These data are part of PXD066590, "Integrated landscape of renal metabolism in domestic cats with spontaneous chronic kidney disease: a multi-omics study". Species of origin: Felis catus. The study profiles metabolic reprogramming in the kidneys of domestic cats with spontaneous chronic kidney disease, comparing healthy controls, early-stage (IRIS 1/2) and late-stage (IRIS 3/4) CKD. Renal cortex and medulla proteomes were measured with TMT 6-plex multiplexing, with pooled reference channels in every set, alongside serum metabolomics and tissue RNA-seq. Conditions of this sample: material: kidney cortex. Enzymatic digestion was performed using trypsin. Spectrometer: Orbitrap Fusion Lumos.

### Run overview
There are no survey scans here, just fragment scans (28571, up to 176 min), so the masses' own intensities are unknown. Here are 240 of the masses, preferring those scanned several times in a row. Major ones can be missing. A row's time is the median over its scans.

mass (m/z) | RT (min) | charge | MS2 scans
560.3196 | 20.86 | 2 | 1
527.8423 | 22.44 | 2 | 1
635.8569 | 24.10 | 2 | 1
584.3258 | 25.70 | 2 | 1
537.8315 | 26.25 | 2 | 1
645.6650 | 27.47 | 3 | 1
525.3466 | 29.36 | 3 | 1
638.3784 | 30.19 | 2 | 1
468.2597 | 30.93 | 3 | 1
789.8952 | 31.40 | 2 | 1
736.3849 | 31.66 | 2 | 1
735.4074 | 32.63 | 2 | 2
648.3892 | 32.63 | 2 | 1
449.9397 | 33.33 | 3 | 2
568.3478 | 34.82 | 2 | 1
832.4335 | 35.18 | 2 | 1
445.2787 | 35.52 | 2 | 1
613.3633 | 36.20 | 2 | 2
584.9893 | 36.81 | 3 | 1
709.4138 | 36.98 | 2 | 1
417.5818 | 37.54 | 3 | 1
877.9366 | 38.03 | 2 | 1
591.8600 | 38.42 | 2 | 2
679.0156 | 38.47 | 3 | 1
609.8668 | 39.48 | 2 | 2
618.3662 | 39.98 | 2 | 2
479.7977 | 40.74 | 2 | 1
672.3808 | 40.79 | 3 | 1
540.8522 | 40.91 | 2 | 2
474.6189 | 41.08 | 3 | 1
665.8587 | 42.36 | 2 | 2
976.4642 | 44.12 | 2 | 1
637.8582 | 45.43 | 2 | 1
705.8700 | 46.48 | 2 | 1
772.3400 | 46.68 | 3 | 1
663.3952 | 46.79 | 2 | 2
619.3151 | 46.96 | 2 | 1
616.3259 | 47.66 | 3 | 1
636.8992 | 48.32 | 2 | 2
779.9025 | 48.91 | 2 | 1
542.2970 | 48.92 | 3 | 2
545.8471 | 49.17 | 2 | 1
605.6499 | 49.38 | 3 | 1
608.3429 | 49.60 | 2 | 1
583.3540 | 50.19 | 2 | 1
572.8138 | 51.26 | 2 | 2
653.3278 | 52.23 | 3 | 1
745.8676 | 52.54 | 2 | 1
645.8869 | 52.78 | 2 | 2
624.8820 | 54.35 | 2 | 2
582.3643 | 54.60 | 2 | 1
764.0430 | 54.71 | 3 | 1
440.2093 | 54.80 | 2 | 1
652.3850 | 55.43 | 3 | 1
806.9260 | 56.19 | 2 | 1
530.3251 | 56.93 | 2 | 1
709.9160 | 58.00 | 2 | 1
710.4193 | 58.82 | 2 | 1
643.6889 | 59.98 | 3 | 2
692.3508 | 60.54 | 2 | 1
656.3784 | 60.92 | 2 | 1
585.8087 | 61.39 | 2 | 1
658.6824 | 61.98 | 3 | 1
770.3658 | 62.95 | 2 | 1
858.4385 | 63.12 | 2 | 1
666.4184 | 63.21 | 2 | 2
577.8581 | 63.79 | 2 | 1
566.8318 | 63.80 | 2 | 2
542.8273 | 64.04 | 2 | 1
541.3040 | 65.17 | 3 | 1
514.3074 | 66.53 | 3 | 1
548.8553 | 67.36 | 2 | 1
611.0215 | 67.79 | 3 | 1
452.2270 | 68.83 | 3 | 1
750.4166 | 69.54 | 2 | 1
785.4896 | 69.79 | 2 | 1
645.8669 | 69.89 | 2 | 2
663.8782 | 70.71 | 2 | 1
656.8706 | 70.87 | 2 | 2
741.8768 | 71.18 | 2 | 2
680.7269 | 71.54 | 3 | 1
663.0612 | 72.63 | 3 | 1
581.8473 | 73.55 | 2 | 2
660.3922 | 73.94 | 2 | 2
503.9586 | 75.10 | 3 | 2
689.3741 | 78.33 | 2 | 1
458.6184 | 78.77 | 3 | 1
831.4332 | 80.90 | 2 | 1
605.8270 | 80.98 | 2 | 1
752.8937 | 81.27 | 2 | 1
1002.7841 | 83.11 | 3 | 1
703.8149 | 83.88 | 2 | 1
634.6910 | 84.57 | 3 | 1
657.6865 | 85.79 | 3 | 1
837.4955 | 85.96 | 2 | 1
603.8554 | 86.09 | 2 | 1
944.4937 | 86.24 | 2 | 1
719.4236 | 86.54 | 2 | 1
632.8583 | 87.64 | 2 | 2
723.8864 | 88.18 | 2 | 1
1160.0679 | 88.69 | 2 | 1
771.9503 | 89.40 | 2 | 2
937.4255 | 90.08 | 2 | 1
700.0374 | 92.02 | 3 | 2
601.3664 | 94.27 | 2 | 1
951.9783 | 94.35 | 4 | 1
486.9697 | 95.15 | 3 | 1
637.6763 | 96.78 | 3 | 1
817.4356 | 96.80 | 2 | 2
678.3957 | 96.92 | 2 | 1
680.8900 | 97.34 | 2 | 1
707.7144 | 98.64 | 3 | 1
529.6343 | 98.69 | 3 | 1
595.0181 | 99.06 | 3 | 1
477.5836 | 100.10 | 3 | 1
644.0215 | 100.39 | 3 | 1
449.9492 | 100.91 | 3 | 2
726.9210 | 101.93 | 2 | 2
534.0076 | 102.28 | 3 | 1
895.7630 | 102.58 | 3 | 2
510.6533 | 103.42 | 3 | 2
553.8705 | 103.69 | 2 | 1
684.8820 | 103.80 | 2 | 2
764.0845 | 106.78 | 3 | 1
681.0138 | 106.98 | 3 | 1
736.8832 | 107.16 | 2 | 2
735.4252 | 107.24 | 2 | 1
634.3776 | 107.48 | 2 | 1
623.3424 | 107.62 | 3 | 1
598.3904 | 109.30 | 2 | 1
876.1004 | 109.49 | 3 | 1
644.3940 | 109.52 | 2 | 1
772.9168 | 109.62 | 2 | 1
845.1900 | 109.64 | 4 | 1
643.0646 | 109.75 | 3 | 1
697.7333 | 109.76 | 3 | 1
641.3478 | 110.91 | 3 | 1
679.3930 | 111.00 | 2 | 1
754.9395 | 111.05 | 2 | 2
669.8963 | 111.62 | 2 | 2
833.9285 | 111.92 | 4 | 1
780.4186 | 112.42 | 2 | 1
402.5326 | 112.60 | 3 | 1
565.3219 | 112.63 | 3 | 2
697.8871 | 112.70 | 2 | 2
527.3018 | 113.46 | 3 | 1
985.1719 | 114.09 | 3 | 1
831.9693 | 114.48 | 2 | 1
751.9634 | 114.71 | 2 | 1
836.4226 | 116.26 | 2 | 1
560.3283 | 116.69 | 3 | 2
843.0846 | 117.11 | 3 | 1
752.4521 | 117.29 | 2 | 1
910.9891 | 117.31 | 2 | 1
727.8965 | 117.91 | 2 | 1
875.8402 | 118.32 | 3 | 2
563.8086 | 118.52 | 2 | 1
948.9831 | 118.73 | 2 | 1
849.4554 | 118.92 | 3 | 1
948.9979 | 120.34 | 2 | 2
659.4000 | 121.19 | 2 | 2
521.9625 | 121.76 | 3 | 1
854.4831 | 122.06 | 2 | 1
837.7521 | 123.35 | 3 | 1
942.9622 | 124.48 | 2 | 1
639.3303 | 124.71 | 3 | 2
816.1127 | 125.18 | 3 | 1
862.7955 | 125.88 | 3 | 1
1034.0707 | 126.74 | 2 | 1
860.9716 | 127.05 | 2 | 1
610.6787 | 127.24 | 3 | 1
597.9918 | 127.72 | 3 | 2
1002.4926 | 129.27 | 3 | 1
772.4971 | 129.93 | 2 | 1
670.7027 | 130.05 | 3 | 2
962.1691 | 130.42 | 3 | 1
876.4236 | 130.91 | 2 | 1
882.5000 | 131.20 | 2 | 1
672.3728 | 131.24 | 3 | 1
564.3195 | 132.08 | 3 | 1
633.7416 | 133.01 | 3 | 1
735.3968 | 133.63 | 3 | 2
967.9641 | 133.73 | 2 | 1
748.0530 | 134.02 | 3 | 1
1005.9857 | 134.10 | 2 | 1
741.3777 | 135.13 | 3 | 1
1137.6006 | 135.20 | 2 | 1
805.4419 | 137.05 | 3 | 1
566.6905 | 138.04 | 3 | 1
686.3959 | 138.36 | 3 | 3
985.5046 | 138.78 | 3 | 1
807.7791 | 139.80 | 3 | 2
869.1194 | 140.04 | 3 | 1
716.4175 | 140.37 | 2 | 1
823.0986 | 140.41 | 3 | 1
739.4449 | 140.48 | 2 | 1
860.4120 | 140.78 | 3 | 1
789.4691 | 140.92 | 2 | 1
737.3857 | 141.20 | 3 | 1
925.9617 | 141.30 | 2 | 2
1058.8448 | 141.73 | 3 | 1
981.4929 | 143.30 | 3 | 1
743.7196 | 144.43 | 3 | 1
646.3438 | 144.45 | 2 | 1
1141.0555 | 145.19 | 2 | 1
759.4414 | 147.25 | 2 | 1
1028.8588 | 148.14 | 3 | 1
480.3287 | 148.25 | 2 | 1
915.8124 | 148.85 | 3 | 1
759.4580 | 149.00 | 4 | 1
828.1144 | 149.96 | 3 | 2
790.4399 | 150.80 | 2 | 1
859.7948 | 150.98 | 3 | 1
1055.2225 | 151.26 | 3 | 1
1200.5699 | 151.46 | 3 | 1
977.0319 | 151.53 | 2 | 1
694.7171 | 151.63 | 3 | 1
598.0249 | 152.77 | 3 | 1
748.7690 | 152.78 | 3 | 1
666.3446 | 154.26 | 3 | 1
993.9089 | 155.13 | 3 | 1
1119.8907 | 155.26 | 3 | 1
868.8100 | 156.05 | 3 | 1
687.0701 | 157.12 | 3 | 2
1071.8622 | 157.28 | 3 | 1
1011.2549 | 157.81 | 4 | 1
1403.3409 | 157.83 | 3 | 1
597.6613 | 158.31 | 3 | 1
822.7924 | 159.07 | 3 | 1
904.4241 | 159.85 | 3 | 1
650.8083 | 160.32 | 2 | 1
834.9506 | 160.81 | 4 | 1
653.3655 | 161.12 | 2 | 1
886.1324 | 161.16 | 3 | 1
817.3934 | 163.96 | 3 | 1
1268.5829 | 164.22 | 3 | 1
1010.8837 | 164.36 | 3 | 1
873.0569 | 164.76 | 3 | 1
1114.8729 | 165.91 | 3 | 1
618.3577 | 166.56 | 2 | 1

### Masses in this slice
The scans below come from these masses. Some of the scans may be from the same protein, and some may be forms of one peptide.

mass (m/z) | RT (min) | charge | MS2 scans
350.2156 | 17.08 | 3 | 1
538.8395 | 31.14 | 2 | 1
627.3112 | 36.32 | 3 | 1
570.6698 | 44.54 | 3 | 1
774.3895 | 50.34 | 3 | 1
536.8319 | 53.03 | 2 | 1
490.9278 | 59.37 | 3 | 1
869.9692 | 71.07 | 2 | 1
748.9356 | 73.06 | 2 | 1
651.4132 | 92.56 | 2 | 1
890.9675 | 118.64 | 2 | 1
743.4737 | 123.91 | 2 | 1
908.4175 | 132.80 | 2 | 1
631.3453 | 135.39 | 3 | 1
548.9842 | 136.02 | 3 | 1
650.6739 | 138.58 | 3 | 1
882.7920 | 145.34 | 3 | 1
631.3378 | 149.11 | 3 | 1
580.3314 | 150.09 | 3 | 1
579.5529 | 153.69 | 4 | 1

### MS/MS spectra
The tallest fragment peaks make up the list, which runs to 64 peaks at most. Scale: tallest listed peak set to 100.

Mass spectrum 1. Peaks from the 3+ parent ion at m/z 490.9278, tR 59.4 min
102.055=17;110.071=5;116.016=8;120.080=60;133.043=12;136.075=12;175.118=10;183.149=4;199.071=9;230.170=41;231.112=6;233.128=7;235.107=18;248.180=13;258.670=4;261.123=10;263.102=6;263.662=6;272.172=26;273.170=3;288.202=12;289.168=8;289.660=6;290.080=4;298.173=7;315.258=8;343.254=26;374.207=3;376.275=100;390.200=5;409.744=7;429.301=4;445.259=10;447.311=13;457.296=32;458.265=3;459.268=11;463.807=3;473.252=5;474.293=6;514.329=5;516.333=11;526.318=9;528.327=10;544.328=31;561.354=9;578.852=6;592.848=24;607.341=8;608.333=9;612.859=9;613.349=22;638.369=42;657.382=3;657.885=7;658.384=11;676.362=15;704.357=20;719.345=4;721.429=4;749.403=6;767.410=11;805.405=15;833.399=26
Labelled peaks: 376.28 y1 +K(tmt), 638.37 y3 +FD, 767.41 y4 +E, 343.25 b1 +(tmt)-I, 457.30 b2 +N, 544.33 b3 +S, 704.36 b4 +C(cam), 833.40 b5 +E, 749.40 y4-H2O, 526.32 b3-H2O, 315.26 a1, 429.30 a2, 516.33 a3, 676.36 a4, 805.41 a5, 235.11 internal FD-CO, 263.10 internal FD, 290.08 internal C(cam)E, 102.06 E immonium, 120.08 F immonium, 133.04 C(cam) immonium, 230.17 intact tag
Shortlist:
1. (tmt)-INSC(cam)EFDK(tmt) (prob. 0.99)
From: Serotransferrin (TF, A0ABI7XZV6)

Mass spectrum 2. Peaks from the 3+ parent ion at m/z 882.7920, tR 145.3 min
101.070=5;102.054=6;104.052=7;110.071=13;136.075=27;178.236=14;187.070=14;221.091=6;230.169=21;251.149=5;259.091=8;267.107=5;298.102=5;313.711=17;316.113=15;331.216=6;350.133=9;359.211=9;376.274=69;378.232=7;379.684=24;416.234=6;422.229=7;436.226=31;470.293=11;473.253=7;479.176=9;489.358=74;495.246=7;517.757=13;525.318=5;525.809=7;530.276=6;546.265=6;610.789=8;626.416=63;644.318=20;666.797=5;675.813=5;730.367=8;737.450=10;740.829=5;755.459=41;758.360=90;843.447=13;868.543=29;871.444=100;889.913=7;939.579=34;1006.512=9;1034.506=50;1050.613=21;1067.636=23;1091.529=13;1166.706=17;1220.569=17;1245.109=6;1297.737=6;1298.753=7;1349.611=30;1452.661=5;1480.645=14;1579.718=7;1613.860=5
Labelled peaks: 376.27 y1 +K(tmt), 489.36 y2 +L, 626.42 y3 +H, 313.71 y3(2+), 755.46 y4 +E, 378.23 y4(2+), 868.54 y5 +L, 939.58 y6 +A, 470.29 y6(2+), 1067.64 y7 +Q, 1166.71 y8 +V, 1297.74 y9 +M, 359.21 b1 +(tmt)-E, 416.23 b2 +G, 473.25 b3 +G, 530.28 b4 +G, 644.32 b5 +N, 758.36 b6 +N, 871.44 b7 +L, 1034.51 b8 +Y, 1091.53 b9 +G, 1220.57 b10 +E, 1349.61 b11 +E, 1480.65 b12 +M, 1579.72 b13 +V, 737.45 y4-H2O, 1050.61 y7-NH3, 525.32 y7-H2O(2+), 525.81 y7-NH3(2+), 331.22 a1, 730.37 a6, 843.45 a7, 1006.51 a8, 1452.66 a12, 187.07 internal GE, 221.09 internal YG, 251.15 internal HL, 259.09 internal EE, 267.11 internal EH, 298.10 internal GEE-H2O, 316.11 internal GEE, 350.13 internal YGE, 479.18 internal YGEE, 101.07 Q immonium, 102.05 E immonium, 104.05 M immonium, 110.07 H immonium, 136.08 Y immonium, 230.17 intact tag
Shortlist:
1. (tmt)-EGGGNNLYGEEMVQALEHLK(tmt) (prob. 0.99)
From: Glutathione synthetase (GSS, A0ABI8A7W8)

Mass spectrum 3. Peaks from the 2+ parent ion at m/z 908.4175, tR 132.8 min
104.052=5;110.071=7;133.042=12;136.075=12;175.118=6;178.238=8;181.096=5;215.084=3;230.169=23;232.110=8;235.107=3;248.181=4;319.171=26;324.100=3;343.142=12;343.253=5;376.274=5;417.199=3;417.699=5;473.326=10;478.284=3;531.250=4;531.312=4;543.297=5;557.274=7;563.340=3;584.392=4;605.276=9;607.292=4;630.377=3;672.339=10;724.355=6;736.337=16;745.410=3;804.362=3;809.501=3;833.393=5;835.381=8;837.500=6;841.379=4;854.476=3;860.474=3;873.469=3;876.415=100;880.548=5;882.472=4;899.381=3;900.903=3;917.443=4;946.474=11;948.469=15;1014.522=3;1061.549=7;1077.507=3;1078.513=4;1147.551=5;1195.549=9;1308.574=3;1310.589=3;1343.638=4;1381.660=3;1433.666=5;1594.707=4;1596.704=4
Labelled peaks: 175.12 y1 +R, 319.17 y3 +GS, 531.25 y5 +PD, 804.36 y7 +LC(cam), 917.44 y8 +L, 1195.55 y10 +FM, 1310.59 y11 +D, 899.38 b5, 557.27 b3-CH4SO, 835.38 b5-CH4SO, 948.47 b6-CH4SO, 1061.55 b7-CH4SO, 1433.67 b10-CH4SO, 876.42 precursor-CH4SO(2+), 104.05 M immonium, 133.04 C(cam) immonium, 230.17 intact tag
Shortlist:
1. (tmt)-M(ox)EDFMLLC(cam)PDGSR (prob. 0.75)
2. (tmt)-MEDFM(ox)LLC(cam)PDGSR (prob. 0.15)
The peaks do not settle the modification site.
From: Serotransferrin (TF, A0ABI7XZV6)

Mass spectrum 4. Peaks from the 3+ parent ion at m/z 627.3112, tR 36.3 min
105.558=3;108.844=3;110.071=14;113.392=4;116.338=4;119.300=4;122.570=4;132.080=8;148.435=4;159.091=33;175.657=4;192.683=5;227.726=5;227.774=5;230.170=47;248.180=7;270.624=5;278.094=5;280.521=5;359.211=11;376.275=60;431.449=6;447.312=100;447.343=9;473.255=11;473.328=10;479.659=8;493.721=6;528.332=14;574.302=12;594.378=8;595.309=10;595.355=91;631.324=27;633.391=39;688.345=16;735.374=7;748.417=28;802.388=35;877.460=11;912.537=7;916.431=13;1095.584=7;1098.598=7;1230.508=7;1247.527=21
Labelled peaks: 376.28 y1 +K(tmt), 447.31 y2 +A, 633.39 y3 +W, 748.42 y4 +D, 877.46 y5 +E, 359.21 b1 +(tmt)-E, 473.26 b2 +N, 574.30 b3 +T, 631.32 b4 +G, 688.35 b5 +G, 802.39 b6 +N, 916.43 b7 +N, 1247.53 b10 +SED, 1230.51 b10-NH3, 159.09 W immonium, 230.17 intact tag
Shortlist:
1. (tmt)-ENTGGNNSEDWAK(tmt) (prob. 0.99)
From: Serotransferrin (TF, A0ABI7XZV6)

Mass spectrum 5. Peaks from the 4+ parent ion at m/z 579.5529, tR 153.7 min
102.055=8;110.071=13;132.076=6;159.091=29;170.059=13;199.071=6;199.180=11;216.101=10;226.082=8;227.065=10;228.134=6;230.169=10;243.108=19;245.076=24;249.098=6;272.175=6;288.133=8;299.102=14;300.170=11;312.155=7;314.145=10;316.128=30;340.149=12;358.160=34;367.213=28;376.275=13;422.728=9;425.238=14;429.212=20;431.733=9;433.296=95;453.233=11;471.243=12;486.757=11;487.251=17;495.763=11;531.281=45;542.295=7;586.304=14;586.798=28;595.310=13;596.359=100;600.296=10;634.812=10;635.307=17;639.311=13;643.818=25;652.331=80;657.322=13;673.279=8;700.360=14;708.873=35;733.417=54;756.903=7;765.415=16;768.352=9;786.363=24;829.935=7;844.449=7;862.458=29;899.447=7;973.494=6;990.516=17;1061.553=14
Labelled peaks: 376.28 y1 +K(tmt), 433.30 y2 +G, 596.36 y3 +Y, 733.42 y4 +H, 367.21 y4(2+), 862.46 y5 +E, 431.73 y5(2+), 990.52 y6 +Q, 495.76 y6(2+), 1061.55 y7 +A, 531.28 y7(2+), 595.31 y8(2+) +Q, 652.33 y9(2+) +N, 708.87 y10(2+) +L, 765.42 y11(2+) +L, 829.94 y12(2+) +E, 245.08 b2 +ED, 358.16 b3 +L, 471.24 b4 +I, 657.32 b5 +W, 786.36 b6 +E, 899.45 b7 +L, 844.45 y5-H2O, 422.73 y5-H2O(2+), 973.49 y6-NH3, 486.76 y6-H2O(2+), 487.25 y6-NH3(2+), 586.30 y8-H2O(2+), 586.80 y8-NH3(2+), 643.82 y9-NH3(2+), 700.36 y10-NH3(2+), 756.90 y11-NH3(2+), 227.07 b2-H2O, 340.15 b3-H2O, 453.23 b4-H2O, 639.31 b5-H2O, 768.35 b6-H2O, 102.06 a1, 228.13 internal LN, 243.11 internal NQ, 272.18 internal IW-CO, 288.13 internal WE-CO, 300.17 internal IW, 314.15 internal NQA, 316.13 internal WE, 429.21 internal IWE, 542.30 internal LIWE, 110.07 H immonium, 159.09 W immonium, 230.17 intact tag
Shortlist:
1. EDLIWELLNQAQEHYGK(tmt) (prob. 0.99)
From: Serotransferrin (TF, A0ABI7XZV6)

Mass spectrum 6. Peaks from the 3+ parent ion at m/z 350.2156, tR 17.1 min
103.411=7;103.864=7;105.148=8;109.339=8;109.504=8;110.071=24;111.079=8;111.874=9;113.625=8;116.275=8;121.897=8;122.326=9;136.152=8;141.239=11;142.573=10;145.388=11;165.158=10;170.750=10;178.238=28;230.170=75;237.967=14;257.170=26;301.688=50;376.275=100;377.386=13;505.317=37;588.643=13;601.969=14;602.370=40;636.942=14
Labelled peaks: none made
Shortlist: unknown

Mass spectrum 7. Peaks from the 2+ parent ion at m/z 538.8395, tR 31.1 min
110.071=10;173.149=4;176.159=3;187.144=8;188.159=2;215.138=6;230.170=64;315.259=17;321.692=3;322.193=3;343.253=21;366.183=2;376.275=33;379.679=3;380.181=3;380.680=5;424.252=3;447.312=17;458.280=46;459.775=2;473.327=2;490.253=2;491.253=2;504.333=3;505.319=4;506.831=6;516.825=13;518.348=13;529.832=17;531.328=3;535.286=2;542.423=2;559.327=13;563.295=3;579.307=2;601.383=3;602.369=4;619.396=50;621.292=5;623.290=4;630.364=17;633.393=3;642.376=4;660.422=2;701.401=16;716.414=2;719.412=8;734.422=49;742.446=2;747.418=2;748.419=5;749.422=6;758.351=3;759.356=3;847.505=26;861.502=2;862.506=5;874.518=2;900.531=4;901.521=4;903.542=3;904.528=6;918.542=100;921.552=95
Labelled peaks: none made
Shortlist: unidentified

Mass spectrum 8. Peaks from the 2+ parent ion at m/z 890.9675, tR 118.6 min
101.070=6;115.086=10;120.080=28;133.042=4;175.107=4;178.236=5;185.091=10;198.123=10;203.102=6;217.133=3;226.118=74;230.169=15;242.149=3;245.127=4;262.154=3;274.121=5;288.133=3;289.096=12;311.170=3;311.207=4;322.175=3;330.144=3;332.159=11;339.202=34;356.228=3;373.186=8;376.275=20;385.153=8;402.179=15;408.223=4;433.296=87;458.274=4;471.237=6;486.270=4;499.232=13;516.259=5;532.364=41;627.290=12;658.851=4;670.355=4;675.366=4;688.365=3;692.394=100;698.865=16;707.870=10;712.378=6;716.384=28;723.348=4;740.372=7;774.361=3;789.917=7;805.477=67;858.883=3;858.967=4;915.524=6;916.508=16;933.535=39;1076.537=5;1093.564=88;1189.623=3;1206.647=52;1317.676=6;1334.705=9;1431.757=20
Labelled peaks: 376.28 y1 +K(tmt), 433.30 y2 +G, 532.36 y3 +V, 692.39 y4 +C(cam), 805.48 y5 +L, 933.54 y6 +Q, 1093.56 y7 +C(cam), 1206.65 y8 +L, 1334.71 y9 +Q, 1431.76 y10 +P, 716.38 y10(2+), 789.92 y11(2+) +F, 203.10 b2 +TT, 688.37 b6, 675.37 y4-NH3, 916.51 y6-NH3, 1076.54 y7-NH3, 1189.62 y8-NH3, 1317.68 y9-NH3, 707.87 y10-NH3(2+), 185.09 b2-H2O, 332.16 b3-H2O, 670.36 b6-H2O, 175.11 a2, 322.18 a3, 198.12 internal PQ-CO, 217.13 internal FP-CO, 226.12 internal PQ, 242.15 internal QL, 245.13 internal FP, 274.12 internal LC(cam), 289.10 internal C(cam)Q, 339.20 internal PQL, 373.19 internal FPQ, 402.18 internal QLC(cam), 486.27 internal FPQL, 499.23 internal PQLC(cam), 627.29 internal PQLC(cam)Q, 740.37 internal PQLC(cam)QL, 101.07 Q immonium, 120.08 F immonium, 133.04 C(cam) immonium, 230.17 intact tag
Shortlist:
1. TTFPQLC(cam)QLC(cam)VGK(tmt) (prob. 0.99)
From: Serotransferrin (TF, A0ABI7XZV6)

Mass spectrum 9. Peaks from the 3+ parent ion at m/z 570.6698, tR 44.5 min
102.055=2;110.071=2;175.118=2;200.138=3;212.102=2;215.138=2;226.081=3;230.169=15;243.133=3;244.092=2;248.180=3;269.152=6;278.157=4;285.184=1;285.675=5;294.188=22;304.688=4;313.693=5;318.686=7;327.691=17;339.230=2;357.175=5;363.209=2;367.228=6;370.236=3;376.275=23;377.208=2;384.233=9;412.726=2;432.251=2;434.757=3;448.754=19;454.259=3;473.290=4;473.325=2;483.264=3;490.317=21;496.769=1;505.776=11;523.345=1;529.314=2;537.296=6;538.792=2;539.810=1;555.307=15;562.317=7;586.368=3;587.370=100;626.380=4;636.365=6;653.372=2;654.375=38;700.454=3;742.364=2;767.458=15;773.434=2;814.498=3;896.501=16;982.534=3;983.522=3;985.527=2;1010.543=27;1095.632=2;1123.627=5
Labelled peaks: 376.28 y1 +K(tmt), 490.32 y2 +N, 587.37 y3 +P, 294.19 y3(2+), 700.45 y4 +L, 814.50 y5 +N, 367.23 b1 +(tmt)-H, 454.26 b2 +S, 555.31 b3 +T, 278.16 b3(2+), 654.38 b4 +V, 327.69 b4(2+), 767.46 b5 +L, 384.23 b5(2+), 896.50 b6 +E, 448.75 b6(2+), 1010.54 b7 +N, 505.78 b7(2+), 1123.63 b8 +L, 562.32 b8(2+), 473.29 y2-NH3, 285.68 y3-NH3(2+), 537.30 b3-H2O, 269.15 b3-H2O(2+), 636.37 b4-H2O, 318.69 b4-H2O(2+), 496.77 b7-H2O(2+), 339.23 a1, 626.38 a4, 1095.63 a8, 212.10 internal PN, 215.14 internal LE-CO, 226.08 internal EN-H2O, 243.13 internal LE, 244.09 internal EN, 357.18 internal LEN, 102.06 E immonium, 110.07 H immonium, 230.17 intact tag
Shortlist:
1. (tmt)-HSTVLENLPNK(tmt) (prob. 0.99)
From: Serotransferrin (TF, A0ABI7XZV6)

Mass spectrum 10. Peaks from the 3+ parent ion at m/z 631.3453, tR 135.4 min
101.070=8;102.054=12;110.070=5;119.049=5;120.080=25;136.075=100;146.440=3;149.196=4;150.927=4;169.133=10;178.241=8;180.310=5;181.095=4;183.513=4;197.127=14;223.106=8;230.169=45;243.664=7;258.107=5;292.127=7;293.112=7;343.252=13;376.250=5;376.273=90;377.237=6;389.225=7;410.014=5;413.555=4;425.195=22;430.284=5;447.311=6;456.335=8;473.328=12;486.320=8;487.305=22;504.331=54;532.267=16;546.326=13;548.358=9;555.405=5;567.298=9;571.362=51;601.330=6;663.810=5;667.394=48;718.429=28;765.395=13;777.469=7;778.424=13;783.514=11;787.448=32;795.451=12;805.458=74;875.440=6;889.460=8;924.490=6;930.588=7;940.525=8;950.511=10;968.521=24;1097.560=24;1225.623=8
Labelled peaks: 376.27 y1 +K(tmt), 504.33 y2 +Q, 667.39 y3 +Y, 795.45 y4 +Q, 924.49 y5 +E, 343.25 b1 +(tmt)-L, 456.34 b2 +L, 571.36 b3 +D, 718.43 b4 +F, 805.46 b5 +S, 968.52 b6 +Y, 1097.56 b7 +E, 1225.62 b8 +Q, 486.32 y2-H2O, 487.31 y2-NH3, 778.42 y4-NH3, 787.45 b5-H2O, 950.51 b6-H2O, 777.47 a5, 940.53 a6, 258.11 internal EQ, 292.13 internal QY, 293.11 internal YE, 101.07 Q immonium, 102.05 E immonium, 120.08 F immonium, 136.08 Y immonium, 230.17 intact tag
Shortlist:
1. (tmt)-LLDFSYEQYQK(tmt) (prob. 0.99)
From: Nicalin (NCLN, A0ABI8ARF0)

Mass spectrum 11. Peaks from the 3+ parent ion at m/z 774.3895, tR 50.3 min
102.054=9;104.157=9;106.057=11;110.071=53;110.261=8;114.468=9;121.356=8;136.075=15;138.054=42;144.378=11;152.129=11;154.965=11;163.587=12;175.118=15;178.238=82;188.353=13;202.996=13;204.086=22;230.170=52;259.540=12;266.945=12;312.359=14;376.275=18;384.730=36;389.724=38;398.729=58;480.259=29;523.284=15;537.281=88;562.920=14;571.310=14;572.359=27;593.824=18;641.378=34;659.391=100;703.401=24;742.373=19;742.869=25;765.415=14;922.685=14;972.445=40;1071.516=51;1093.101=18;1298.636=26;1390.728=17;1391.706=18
Labelled peaks: 175.12 y1 +R, 572.36 b4, 659.39 b5 +S, 398.73 b6(2+) +H, 480.26 b7(2+) +Y, 537.28 b8(2+) +N, 593.82 b9(2+) +I, 972.45 y9-CH4SO, 1071.52 y10-CH4SO, 1298.64 y12-CH4SO, 641.38 b5-H2O, 389.72 b6-H2O(2+), 110.07 H immonium, 136.08 Y immonium, 230.17 intact tag
Shortlist:
1. (tmt)-GATLSHYNIVNNSNM(ox)IGDR (prob. 0.90)
From: Medium-chain acyl-CoA ligase ACSF2, mitochondrial (ACSF2, A0ABI8ACU1)

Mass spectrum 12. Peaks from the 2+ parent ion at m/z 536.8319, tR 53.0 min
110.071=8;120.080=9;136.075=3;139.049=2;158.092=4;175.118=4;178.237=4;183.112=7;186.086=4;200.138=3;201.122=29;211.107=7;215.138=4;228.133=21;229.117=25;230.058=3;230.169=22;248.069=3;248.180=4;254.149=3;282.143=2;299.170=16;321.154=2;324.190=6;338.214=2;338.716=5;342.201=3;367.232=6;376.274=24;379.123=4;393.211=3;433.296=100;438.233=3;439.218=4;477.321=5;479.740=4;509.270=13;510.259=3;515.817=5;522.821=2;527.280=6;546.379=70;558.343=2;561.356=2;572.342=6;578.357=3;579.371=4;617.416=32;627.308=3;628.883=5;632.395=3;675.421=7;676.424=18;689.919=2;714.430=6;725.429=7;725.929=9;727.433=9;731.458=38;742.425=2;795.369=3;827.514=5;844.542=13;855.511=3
Labelled peaks: 376.27 y1 +K(tmt), 433.30 y2 +G, 546.38 y3 +L, 617.42 y4 +A, 731.46 y5 +N, 844.54 y6 +L, 229.12 b2 +EV, 342.20 b3 +L, 527.28 b5 +NA, 714.43 y5-NH3, 827.51 y6-NH3, 211.11 b2-H2O, 324.19 b3-H2O, 438.23 b4-H2O, 439.22 b4-NH3, 509.27 b5-H2O, 510.26 b5-NH3, 201.12 a2, 158.09 internal NA-CO, 186.09 internal NA, 200.14 internal LN-CO, 228.13 internal LN, 299.17 internal LNA, 230.17 intact tag
Shortlist:
1. EVLNALGK(tmt) (prob. 0.99)
From: Amine oxidase (MAOA, A0ABI7VU70)

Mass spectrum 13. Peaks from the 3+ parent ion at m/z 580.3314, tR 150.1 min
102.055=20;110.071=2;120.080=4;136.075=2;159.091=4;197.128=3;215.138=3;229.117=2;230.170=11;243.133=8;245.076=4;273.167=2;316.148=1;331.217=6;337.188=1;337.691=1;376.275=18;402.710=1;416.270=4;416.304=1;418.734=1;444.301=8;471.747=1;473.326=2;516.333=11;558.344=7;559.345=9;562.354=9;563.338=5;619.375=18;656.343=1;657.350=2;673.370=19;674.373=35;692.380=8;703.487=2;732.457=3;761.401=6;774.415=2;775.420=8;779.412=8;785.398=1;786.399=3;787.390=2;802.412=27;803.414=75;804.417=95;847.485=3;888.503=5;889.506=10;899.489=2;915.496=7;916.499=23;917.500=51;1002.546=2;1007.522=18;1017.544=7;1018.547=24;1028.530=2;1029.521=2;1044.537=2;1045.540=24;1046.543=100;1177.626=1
Labelled peaks: 376.28 y1 +K(tmt), 562.35 y2 +W, 619.38 y3 +G, 732.46 y4 +L, 847.49 y5 +D, 416.27 b2 +(tmt)-SV, 563.34 b3 +F, 692.38 b4 +E, 779.41 b5 +S, 1007.52 b7 +LD, 1177.63 b9 +LG, 273.17 y2-NH3(2+), 674.37 b4-H2O, 761.40 b5-H2O, 102.06 E immonium, 120.08 F immonium, 159.09 W immonium, 230.17 intact tag
Shortlist:
1. (tmt)-SVFESLDLGWK(tmt) (prob. 0.99)
From: Vacuolar proton pump subunit B (ATP6V1B1, A0ABI7XNK7)

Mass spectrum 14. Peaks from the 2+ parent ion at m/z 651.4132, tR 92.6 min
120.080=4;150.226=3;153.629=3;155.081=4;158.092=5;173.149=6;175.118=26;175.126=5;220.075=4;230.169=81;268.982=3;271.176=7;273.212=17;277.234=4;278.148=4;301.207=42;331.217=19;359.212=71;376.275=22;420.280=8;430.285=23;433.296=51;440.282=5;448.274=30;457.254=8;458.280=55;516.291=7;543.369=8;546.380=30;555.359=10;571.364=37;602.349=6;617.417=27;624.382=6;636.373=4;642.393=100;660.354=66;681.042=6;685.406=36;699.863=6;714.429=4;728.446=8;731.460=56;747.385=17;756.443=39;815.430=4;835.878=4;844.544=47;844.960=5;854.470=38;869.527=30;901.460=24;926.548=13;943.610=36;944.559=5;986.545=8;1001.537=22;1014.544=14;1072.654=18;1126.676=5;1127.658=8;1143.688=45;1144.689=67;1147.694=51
Against scan 12, this peptide measures about 229.16 Da heavier. Shared peaks include scan 12's y1, y2, y3, y4, y5 and y6. Shifted by that mass: scan 12's b2 to 458.28, b3 to 571.36, b5 to 756.44.
Labelled peaks: 376.28 y1 +K(tmt), 433.30 y2 +G, 546.38 y3 +L, 617.42 y4 +A, 731.46 y5 +N, 844.54 y6 +L, 943.61 y7 +V, 359.21 b1 +(tmt)-E, 458.28 b2 +V, 571.36 b3 +L, 685.41 b4 +N, 756.44 b5 +A, 869.53 b6 +L, 926.55 b7 +G, 714.43 y5-NH3, 331.22 a1, 430.29 a2, 543.37 a3, 728.45 a5, 230.17 intact tag
Shortlist:
1. (tmt)-EVLNALGK(tmt) (prob. 0.99)
From: Amine oxidase (MAOA, A0ABI7VU70)
Likely also present: (tmt)-AFPDSPGLIR, charge 2, m/z 651.37; its peaks: 175.12 y1, 448.27 b2, 555.36 y5, 642.39 y6, 660.35 b4, 747.39 b5, 854.47 y8, 901.46 b7, 1001.54 y9, 1014.54 b8

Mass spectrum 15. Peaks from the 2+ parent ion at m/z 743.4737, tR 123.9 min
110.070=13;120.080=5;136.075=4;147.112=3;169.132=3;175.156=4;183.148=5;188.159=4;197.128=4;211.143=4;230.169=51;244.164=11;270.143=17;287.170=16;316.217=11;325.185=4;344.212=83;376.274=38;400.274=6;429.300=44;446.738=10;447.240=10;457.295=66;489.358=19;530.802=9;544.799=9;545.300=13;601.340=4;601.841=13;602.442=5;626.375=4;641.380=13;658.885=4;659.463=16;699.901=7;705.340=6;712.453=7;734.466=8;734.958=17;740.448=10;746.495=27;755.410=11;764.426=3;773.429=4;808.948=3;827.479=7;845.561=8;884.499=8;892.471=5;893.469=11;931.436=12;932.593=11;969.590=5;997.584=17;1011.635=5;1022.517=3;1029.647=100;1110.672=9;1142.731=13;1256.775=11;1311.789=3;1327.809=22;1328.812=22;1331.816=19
Labelled peaks: 376.27 y1 +K(tmt), 489.36 y2 +L, 602.44 y3 +L, 659.46 y4 +G, 746.50 y5 +S, 845.56 y6 +V, 932.59 y7 +S, 1029.65 y8 +P, 1142.73 y9 +L, 344.21 b1 +(tmt)-N, 457.30 b2 +L, 641.38 b4 +PS, 740.45 b5 +V, 827.48 b6 +S, 884.50 b7 +G, 997.58 b8 +L, 1110.67 b9 +L, 1011.64 y8-H2O, 316.22 a1, 429.30 a2, 712.45 a5, 969.59 a8, 734.47 precursor-H2O(2+), 734.96 precursor-NH3(2+), 183.15 internal LP-CO, 211.14 internal LP, 230.17 intact tag
Shortlist:
1. (tmt)-NLPSVSGLLK(tmt) (prob. 0.99)
From: Amine oxidase (MAOA, A0ABI7VU70)

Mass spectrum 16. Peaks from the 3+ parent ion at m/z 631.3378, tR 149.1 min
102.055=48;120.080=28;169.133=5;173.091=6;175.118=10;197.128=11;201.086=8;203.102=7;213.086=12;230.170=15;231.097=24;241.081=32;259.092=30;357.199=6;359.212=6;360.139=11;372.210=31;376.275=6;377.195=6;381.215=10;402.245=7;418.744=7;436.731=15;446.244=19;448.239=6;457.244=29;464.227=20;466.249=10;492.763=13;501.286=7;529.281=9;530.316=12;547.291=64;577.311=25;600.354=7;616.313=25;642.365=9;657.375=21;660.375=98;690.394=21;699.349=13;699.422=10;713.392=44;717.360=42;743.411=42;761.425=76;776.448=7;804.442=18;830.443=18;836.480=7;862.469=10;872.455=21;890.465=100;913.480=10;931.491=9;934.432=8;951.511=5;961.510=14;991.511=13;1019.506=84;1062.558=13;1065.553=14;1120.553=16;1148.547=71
Labelled peaks: 175.12 y1 +R, 377.20 y3 +AM, 464.23 y4 +S, 577.31 y5 +L, 690.39 y6 +L, 761.43 y7 +A, 381.22 y7(2+), 890.47 y8 +E, 961.51 y9 +A, 1062.56 y10 +T, 501.29 b3 +(tmt)-AAE, 616.31 b4 +D, 717.36 b5 +T, 830.44 b6 +L, 931.49 b7 +T, 372.21 y7-H2O(2+), 872.46 y8-H2O, 436.73 y8-H2O(2+), 699.35 b5-H2O, 913.48 b7-H2O, 102.06 E immonium, 230.17 intact tag
Shortlist:
1. (tmt)-AAEDTLTAEALLSAMR (prob. 0.99)
From: Major facilitator superfamily (MFS) profile domain-containing protein (SLC22A12, A0ABI7ZDX3)

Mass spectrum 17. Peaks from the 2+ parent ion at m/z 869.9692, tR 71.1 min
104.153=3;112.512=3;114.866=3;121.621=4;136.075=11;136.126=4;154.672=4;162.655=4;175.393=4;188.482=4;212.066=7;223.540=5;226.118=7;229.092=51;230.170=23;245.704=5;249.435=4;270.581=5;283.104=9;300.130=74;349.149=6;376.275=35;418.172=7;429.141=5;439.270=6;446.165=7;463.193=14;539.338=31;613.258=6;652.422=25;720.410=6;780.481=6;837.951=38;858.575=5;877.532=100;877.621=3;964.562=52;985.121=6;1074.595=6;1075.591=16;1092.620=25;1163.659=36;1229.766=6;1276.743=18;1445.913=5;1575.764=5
Labelled peaks: 376.28 y1 +K(tmt), 539.34 y2 +Y, 652.42 y3 +L, 780.48 y4 +Q, 877.53 y5 +P, 964.56 y6 +S, 1092.62 y7 +Q, 1163.66 y8 +A, 1276.74 y9 +L, 720.41 y10(2+) +Y, 229.09 b2 +NN, 300.13 b3 +A, 463.19 b4 +Y, 1075.59 y7-NH3, 212.07 b2-NH3, 283.10 b3-NH3, 446.17 b4-NH3, 226.12 internal PQ, 349.15 internal NAY, 136.08 Y immonium, 230.17 intact tag
Shortlist:
1. NNAYLAQSPQLYK(tmt) (prob. 0.99)
From: Aspartate--tRNA ligase, cytoplasmic (DARS1, A0ABI7YHC1)

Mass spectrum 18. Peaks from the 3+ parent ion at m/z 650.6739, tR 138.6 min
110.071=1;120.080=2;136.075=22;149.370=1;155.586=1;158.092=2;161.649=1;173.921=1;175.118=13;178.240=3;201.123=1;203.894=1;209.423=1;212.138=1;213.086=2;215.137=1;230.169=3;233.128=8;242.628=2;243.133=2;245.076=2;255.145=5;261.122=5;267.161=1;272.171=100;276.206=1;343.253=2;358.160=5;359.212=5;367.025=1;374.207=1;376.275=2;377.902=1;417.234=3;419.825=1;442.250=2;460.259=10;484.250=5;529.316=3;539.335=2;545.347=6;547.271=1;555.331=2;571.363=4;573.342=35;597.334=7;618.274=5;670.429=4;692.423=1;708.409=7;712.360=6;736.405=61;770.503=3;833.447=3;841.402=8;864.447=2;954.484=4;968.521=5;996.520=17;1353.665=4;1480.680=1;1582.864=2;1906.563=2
Labelled peaks: 175.12 y1 +R, 272.17 y2 +P, 484.25 y4 +PD, 242.63 y4(2+), 597.33 y5 +I, 712.36 y6 +D, 841.40 y7 +E, 954.48 y8 +L, 359.21 b1 +(tmt)-E, 460.26 b2 +T, 573.34 b3 +I, 736.41 b4 +Y, 996.52 b6 +PY, 1353.67 b9 +LED, 158.09 y1-NH3, 255.15 y2-NH3, 442.25 b2-H2O, 555.33 b3-H2O, 545.35 a3, 708.41 a4, 968.52 a6, 213.09 internal PD, 215.14 internal TI, 233.13 internal YP-CO, 243.13 internal LE, 245.08 internal ED, 261.12 internal YP, 358.16 internal LED, 374.21 internal IYP, 618.27 internal PYLED, 136.08 Y immonium, 230.17 intact tag
Shortlist:
1. (tmt)-ETIYPYLEDIPDPR (prob. 0.99)
From: Pantetheinase (VNN1, A0ABI7XA64)

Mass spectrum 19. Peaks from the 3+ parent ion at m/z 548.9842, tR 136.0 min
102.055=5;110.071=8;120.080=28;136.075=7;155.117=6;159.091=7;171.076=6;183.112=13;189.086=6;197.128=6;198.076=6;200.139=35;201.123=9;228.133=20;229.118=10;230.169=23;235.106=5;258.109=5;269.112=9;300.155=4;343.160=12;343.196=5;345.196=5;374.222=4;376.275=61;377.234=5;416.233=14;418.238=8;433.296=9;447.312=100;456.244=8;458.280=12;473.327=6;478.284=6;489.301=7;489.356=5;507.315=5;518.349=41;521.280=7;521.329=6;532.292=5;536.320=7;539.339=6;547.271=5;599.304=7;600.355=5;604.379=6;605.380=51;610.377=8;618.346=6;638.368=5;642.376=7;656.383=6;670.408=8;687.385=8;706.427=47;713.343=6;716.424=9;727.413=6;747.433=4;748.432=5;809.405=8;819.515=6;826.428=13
Labelled peaks: 376.28 y1 +K(tmt), 447.31 y2 +A, 518.35 y3 +A, 605.38 y4 +S, 706.43 y5 +T, 819.52 y6 +I, 228.13 b2 +NL, 343.16 b3 +D, 456.24 b4 +L, 826.43 b8, 809.41 b8-NH3, 200.14 a2, 171.08 internal TS-H2O, 189.09 internal TS, 201.12 internal LD-CO, 229.12 internal LD, 258.11 internal EGA, 300.16 internal LEG, 343.20 internal GAIT, 102.06 E immonium, 230.17 intact tag
Shortlist:
1. NLDLLEGAITSAAK(tmt) (prob. 0.99)
From: Pantetheinase (VNN1, A0ABI7XA64)

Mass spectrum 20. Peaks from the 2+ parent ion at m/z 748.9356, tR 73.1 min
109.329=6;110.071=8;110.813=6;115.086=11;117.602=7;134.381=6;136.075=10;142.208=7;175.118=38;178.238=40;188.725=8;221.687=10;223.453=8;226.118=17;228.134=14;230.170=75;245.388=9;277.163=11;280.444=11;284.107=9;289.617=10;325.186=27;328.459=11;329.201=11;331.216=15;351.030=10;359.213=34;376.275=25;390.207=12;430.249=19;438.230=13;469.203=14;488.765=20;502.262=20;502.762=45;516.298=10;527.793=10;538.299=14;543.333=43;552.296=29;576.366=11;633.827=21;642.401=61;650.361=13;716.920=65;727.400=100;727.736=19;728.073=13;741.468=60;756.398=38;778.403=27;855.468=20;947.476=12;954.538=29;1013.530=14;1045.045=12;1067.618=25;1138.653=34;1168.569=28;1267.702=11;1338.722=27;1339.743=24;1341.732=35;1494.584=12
Labelled peaks: 175.12 y1 +R, 756.40 y6, 855.47 y7 +V, 954.54 y8 +V, 1067.62 y9 +L, 1138.65 y10 +A, 359.21 b1 +(tmt)-E, 430.25 b2 +A, 543.33 b3 +L, 642.40 b4 +V, 741.47 b5 +V, 331.22 a1, 325.19 internal VPQ, 469.20 internal PQEN, 230.17 intact tag
Shortlist:
1. (tmt)-EALVVPQENIR (prob. 0.99)
From: Medium-chain acyl-CoA ligase ACSF2, mitochondrial (ACSF2, A0ABI8ACU1)

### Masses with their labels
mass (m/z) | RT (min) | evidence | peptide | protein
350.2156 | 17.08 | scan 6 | unlabelled | -
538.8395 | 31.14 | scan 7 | unlabelled | -
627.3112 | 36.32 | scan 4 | (tmt)-ENTGGNNSEDWAK(tmt) | Serotransferrin (A0ABI7XZV6)
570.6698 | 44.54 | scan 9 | (tmt)-HSTVLENLPNK(tmt) | Serotransferrin (A0ABI7XZV6)
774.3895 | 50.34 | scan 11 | (tmt)-GATLSHYNIVNNSNM(ox)IGDR | ACSF2
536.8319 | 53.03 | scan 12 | EVLNALGK(tmt) | MAOA
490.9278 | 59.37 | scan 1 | (tmt)-INSC(cam)EFDK(tmt) | Serotransferrin (A0ABI7XZV6)
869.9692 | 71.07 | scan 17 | NNAYLAQSPQLYK(tmt) | DARS1
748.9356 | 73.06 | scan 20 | (tmt)-EALVVPQENIR | ACSF2
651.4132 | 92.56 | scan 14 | (tmt)-EVLNALGK(tmt) | MAOA
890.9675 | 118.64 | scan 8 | TTFPQLC(cam)QLC(cam)VGK(tmt) | Serotransferrin (A0ABI7XZV6)
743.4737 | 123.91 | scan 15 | (tmt)-NLPSVSGLLK(tmt) | MAOA
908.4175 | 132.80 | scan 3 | (tmt)-M(ox)EDFMLLC(cam)PDGSR (site uncertain) | Serotransferrin (A0ABI7XZV6)
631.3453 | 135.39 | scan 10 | (tmt)-LLDFSYEQYQK(tmt) | NCLN
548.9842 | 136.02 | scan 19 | NLDLLEGAITSAAK(tmt) | VNN1
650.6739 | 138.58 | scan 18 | (tmt)-ETIYPYLEDIPDPR | VNN1
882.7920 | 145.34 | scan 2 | (tmt)-EGGGNNLYGEEMVQALEHLK(tmt) | GSS
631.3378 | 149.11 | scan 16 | (tmt)-AAEDTLTAEALLSAMR | SLC22A12
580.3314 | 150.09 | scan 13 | (tmt)-SVFESLDLGWK(tmt) | ATP6V1B1
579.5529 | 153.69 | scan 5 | EDLIWELLNQAQEHYGK(tmt) | Serotransferrin (A0ABI7XZV6)

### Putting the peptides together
- Scans 1, 3, 4, 5, 8 and 9: 6 peptides of Serotransferrin (TF, A0ABI7XZV6). These scans cover residues 184-196, 231-241, 284-300, 497-504, 569-581 and 585-597 of its 708 residues.
- Scans 11 and 20: 2 peptides of Medium-chain acyl-CoA ligase ACSF2, mitochondrial (ACSF2, A0ABI8ACU1). These scans cover residues 89-99 and 272-290 of its 615 residues.
- Scans 12, 14 and 15: 2 peptides of Amine oxidase (MAOA, A0ABI7VU70). These scans cover residues 1057-1064 and 1145-1154 of its 1178 residues.
- Scans 18 and 19: 2 peptides of Pantetheinase (VNN1, A0ABI7XA64). These scans cover residues 57-70 and 91-104 of its 519 residues.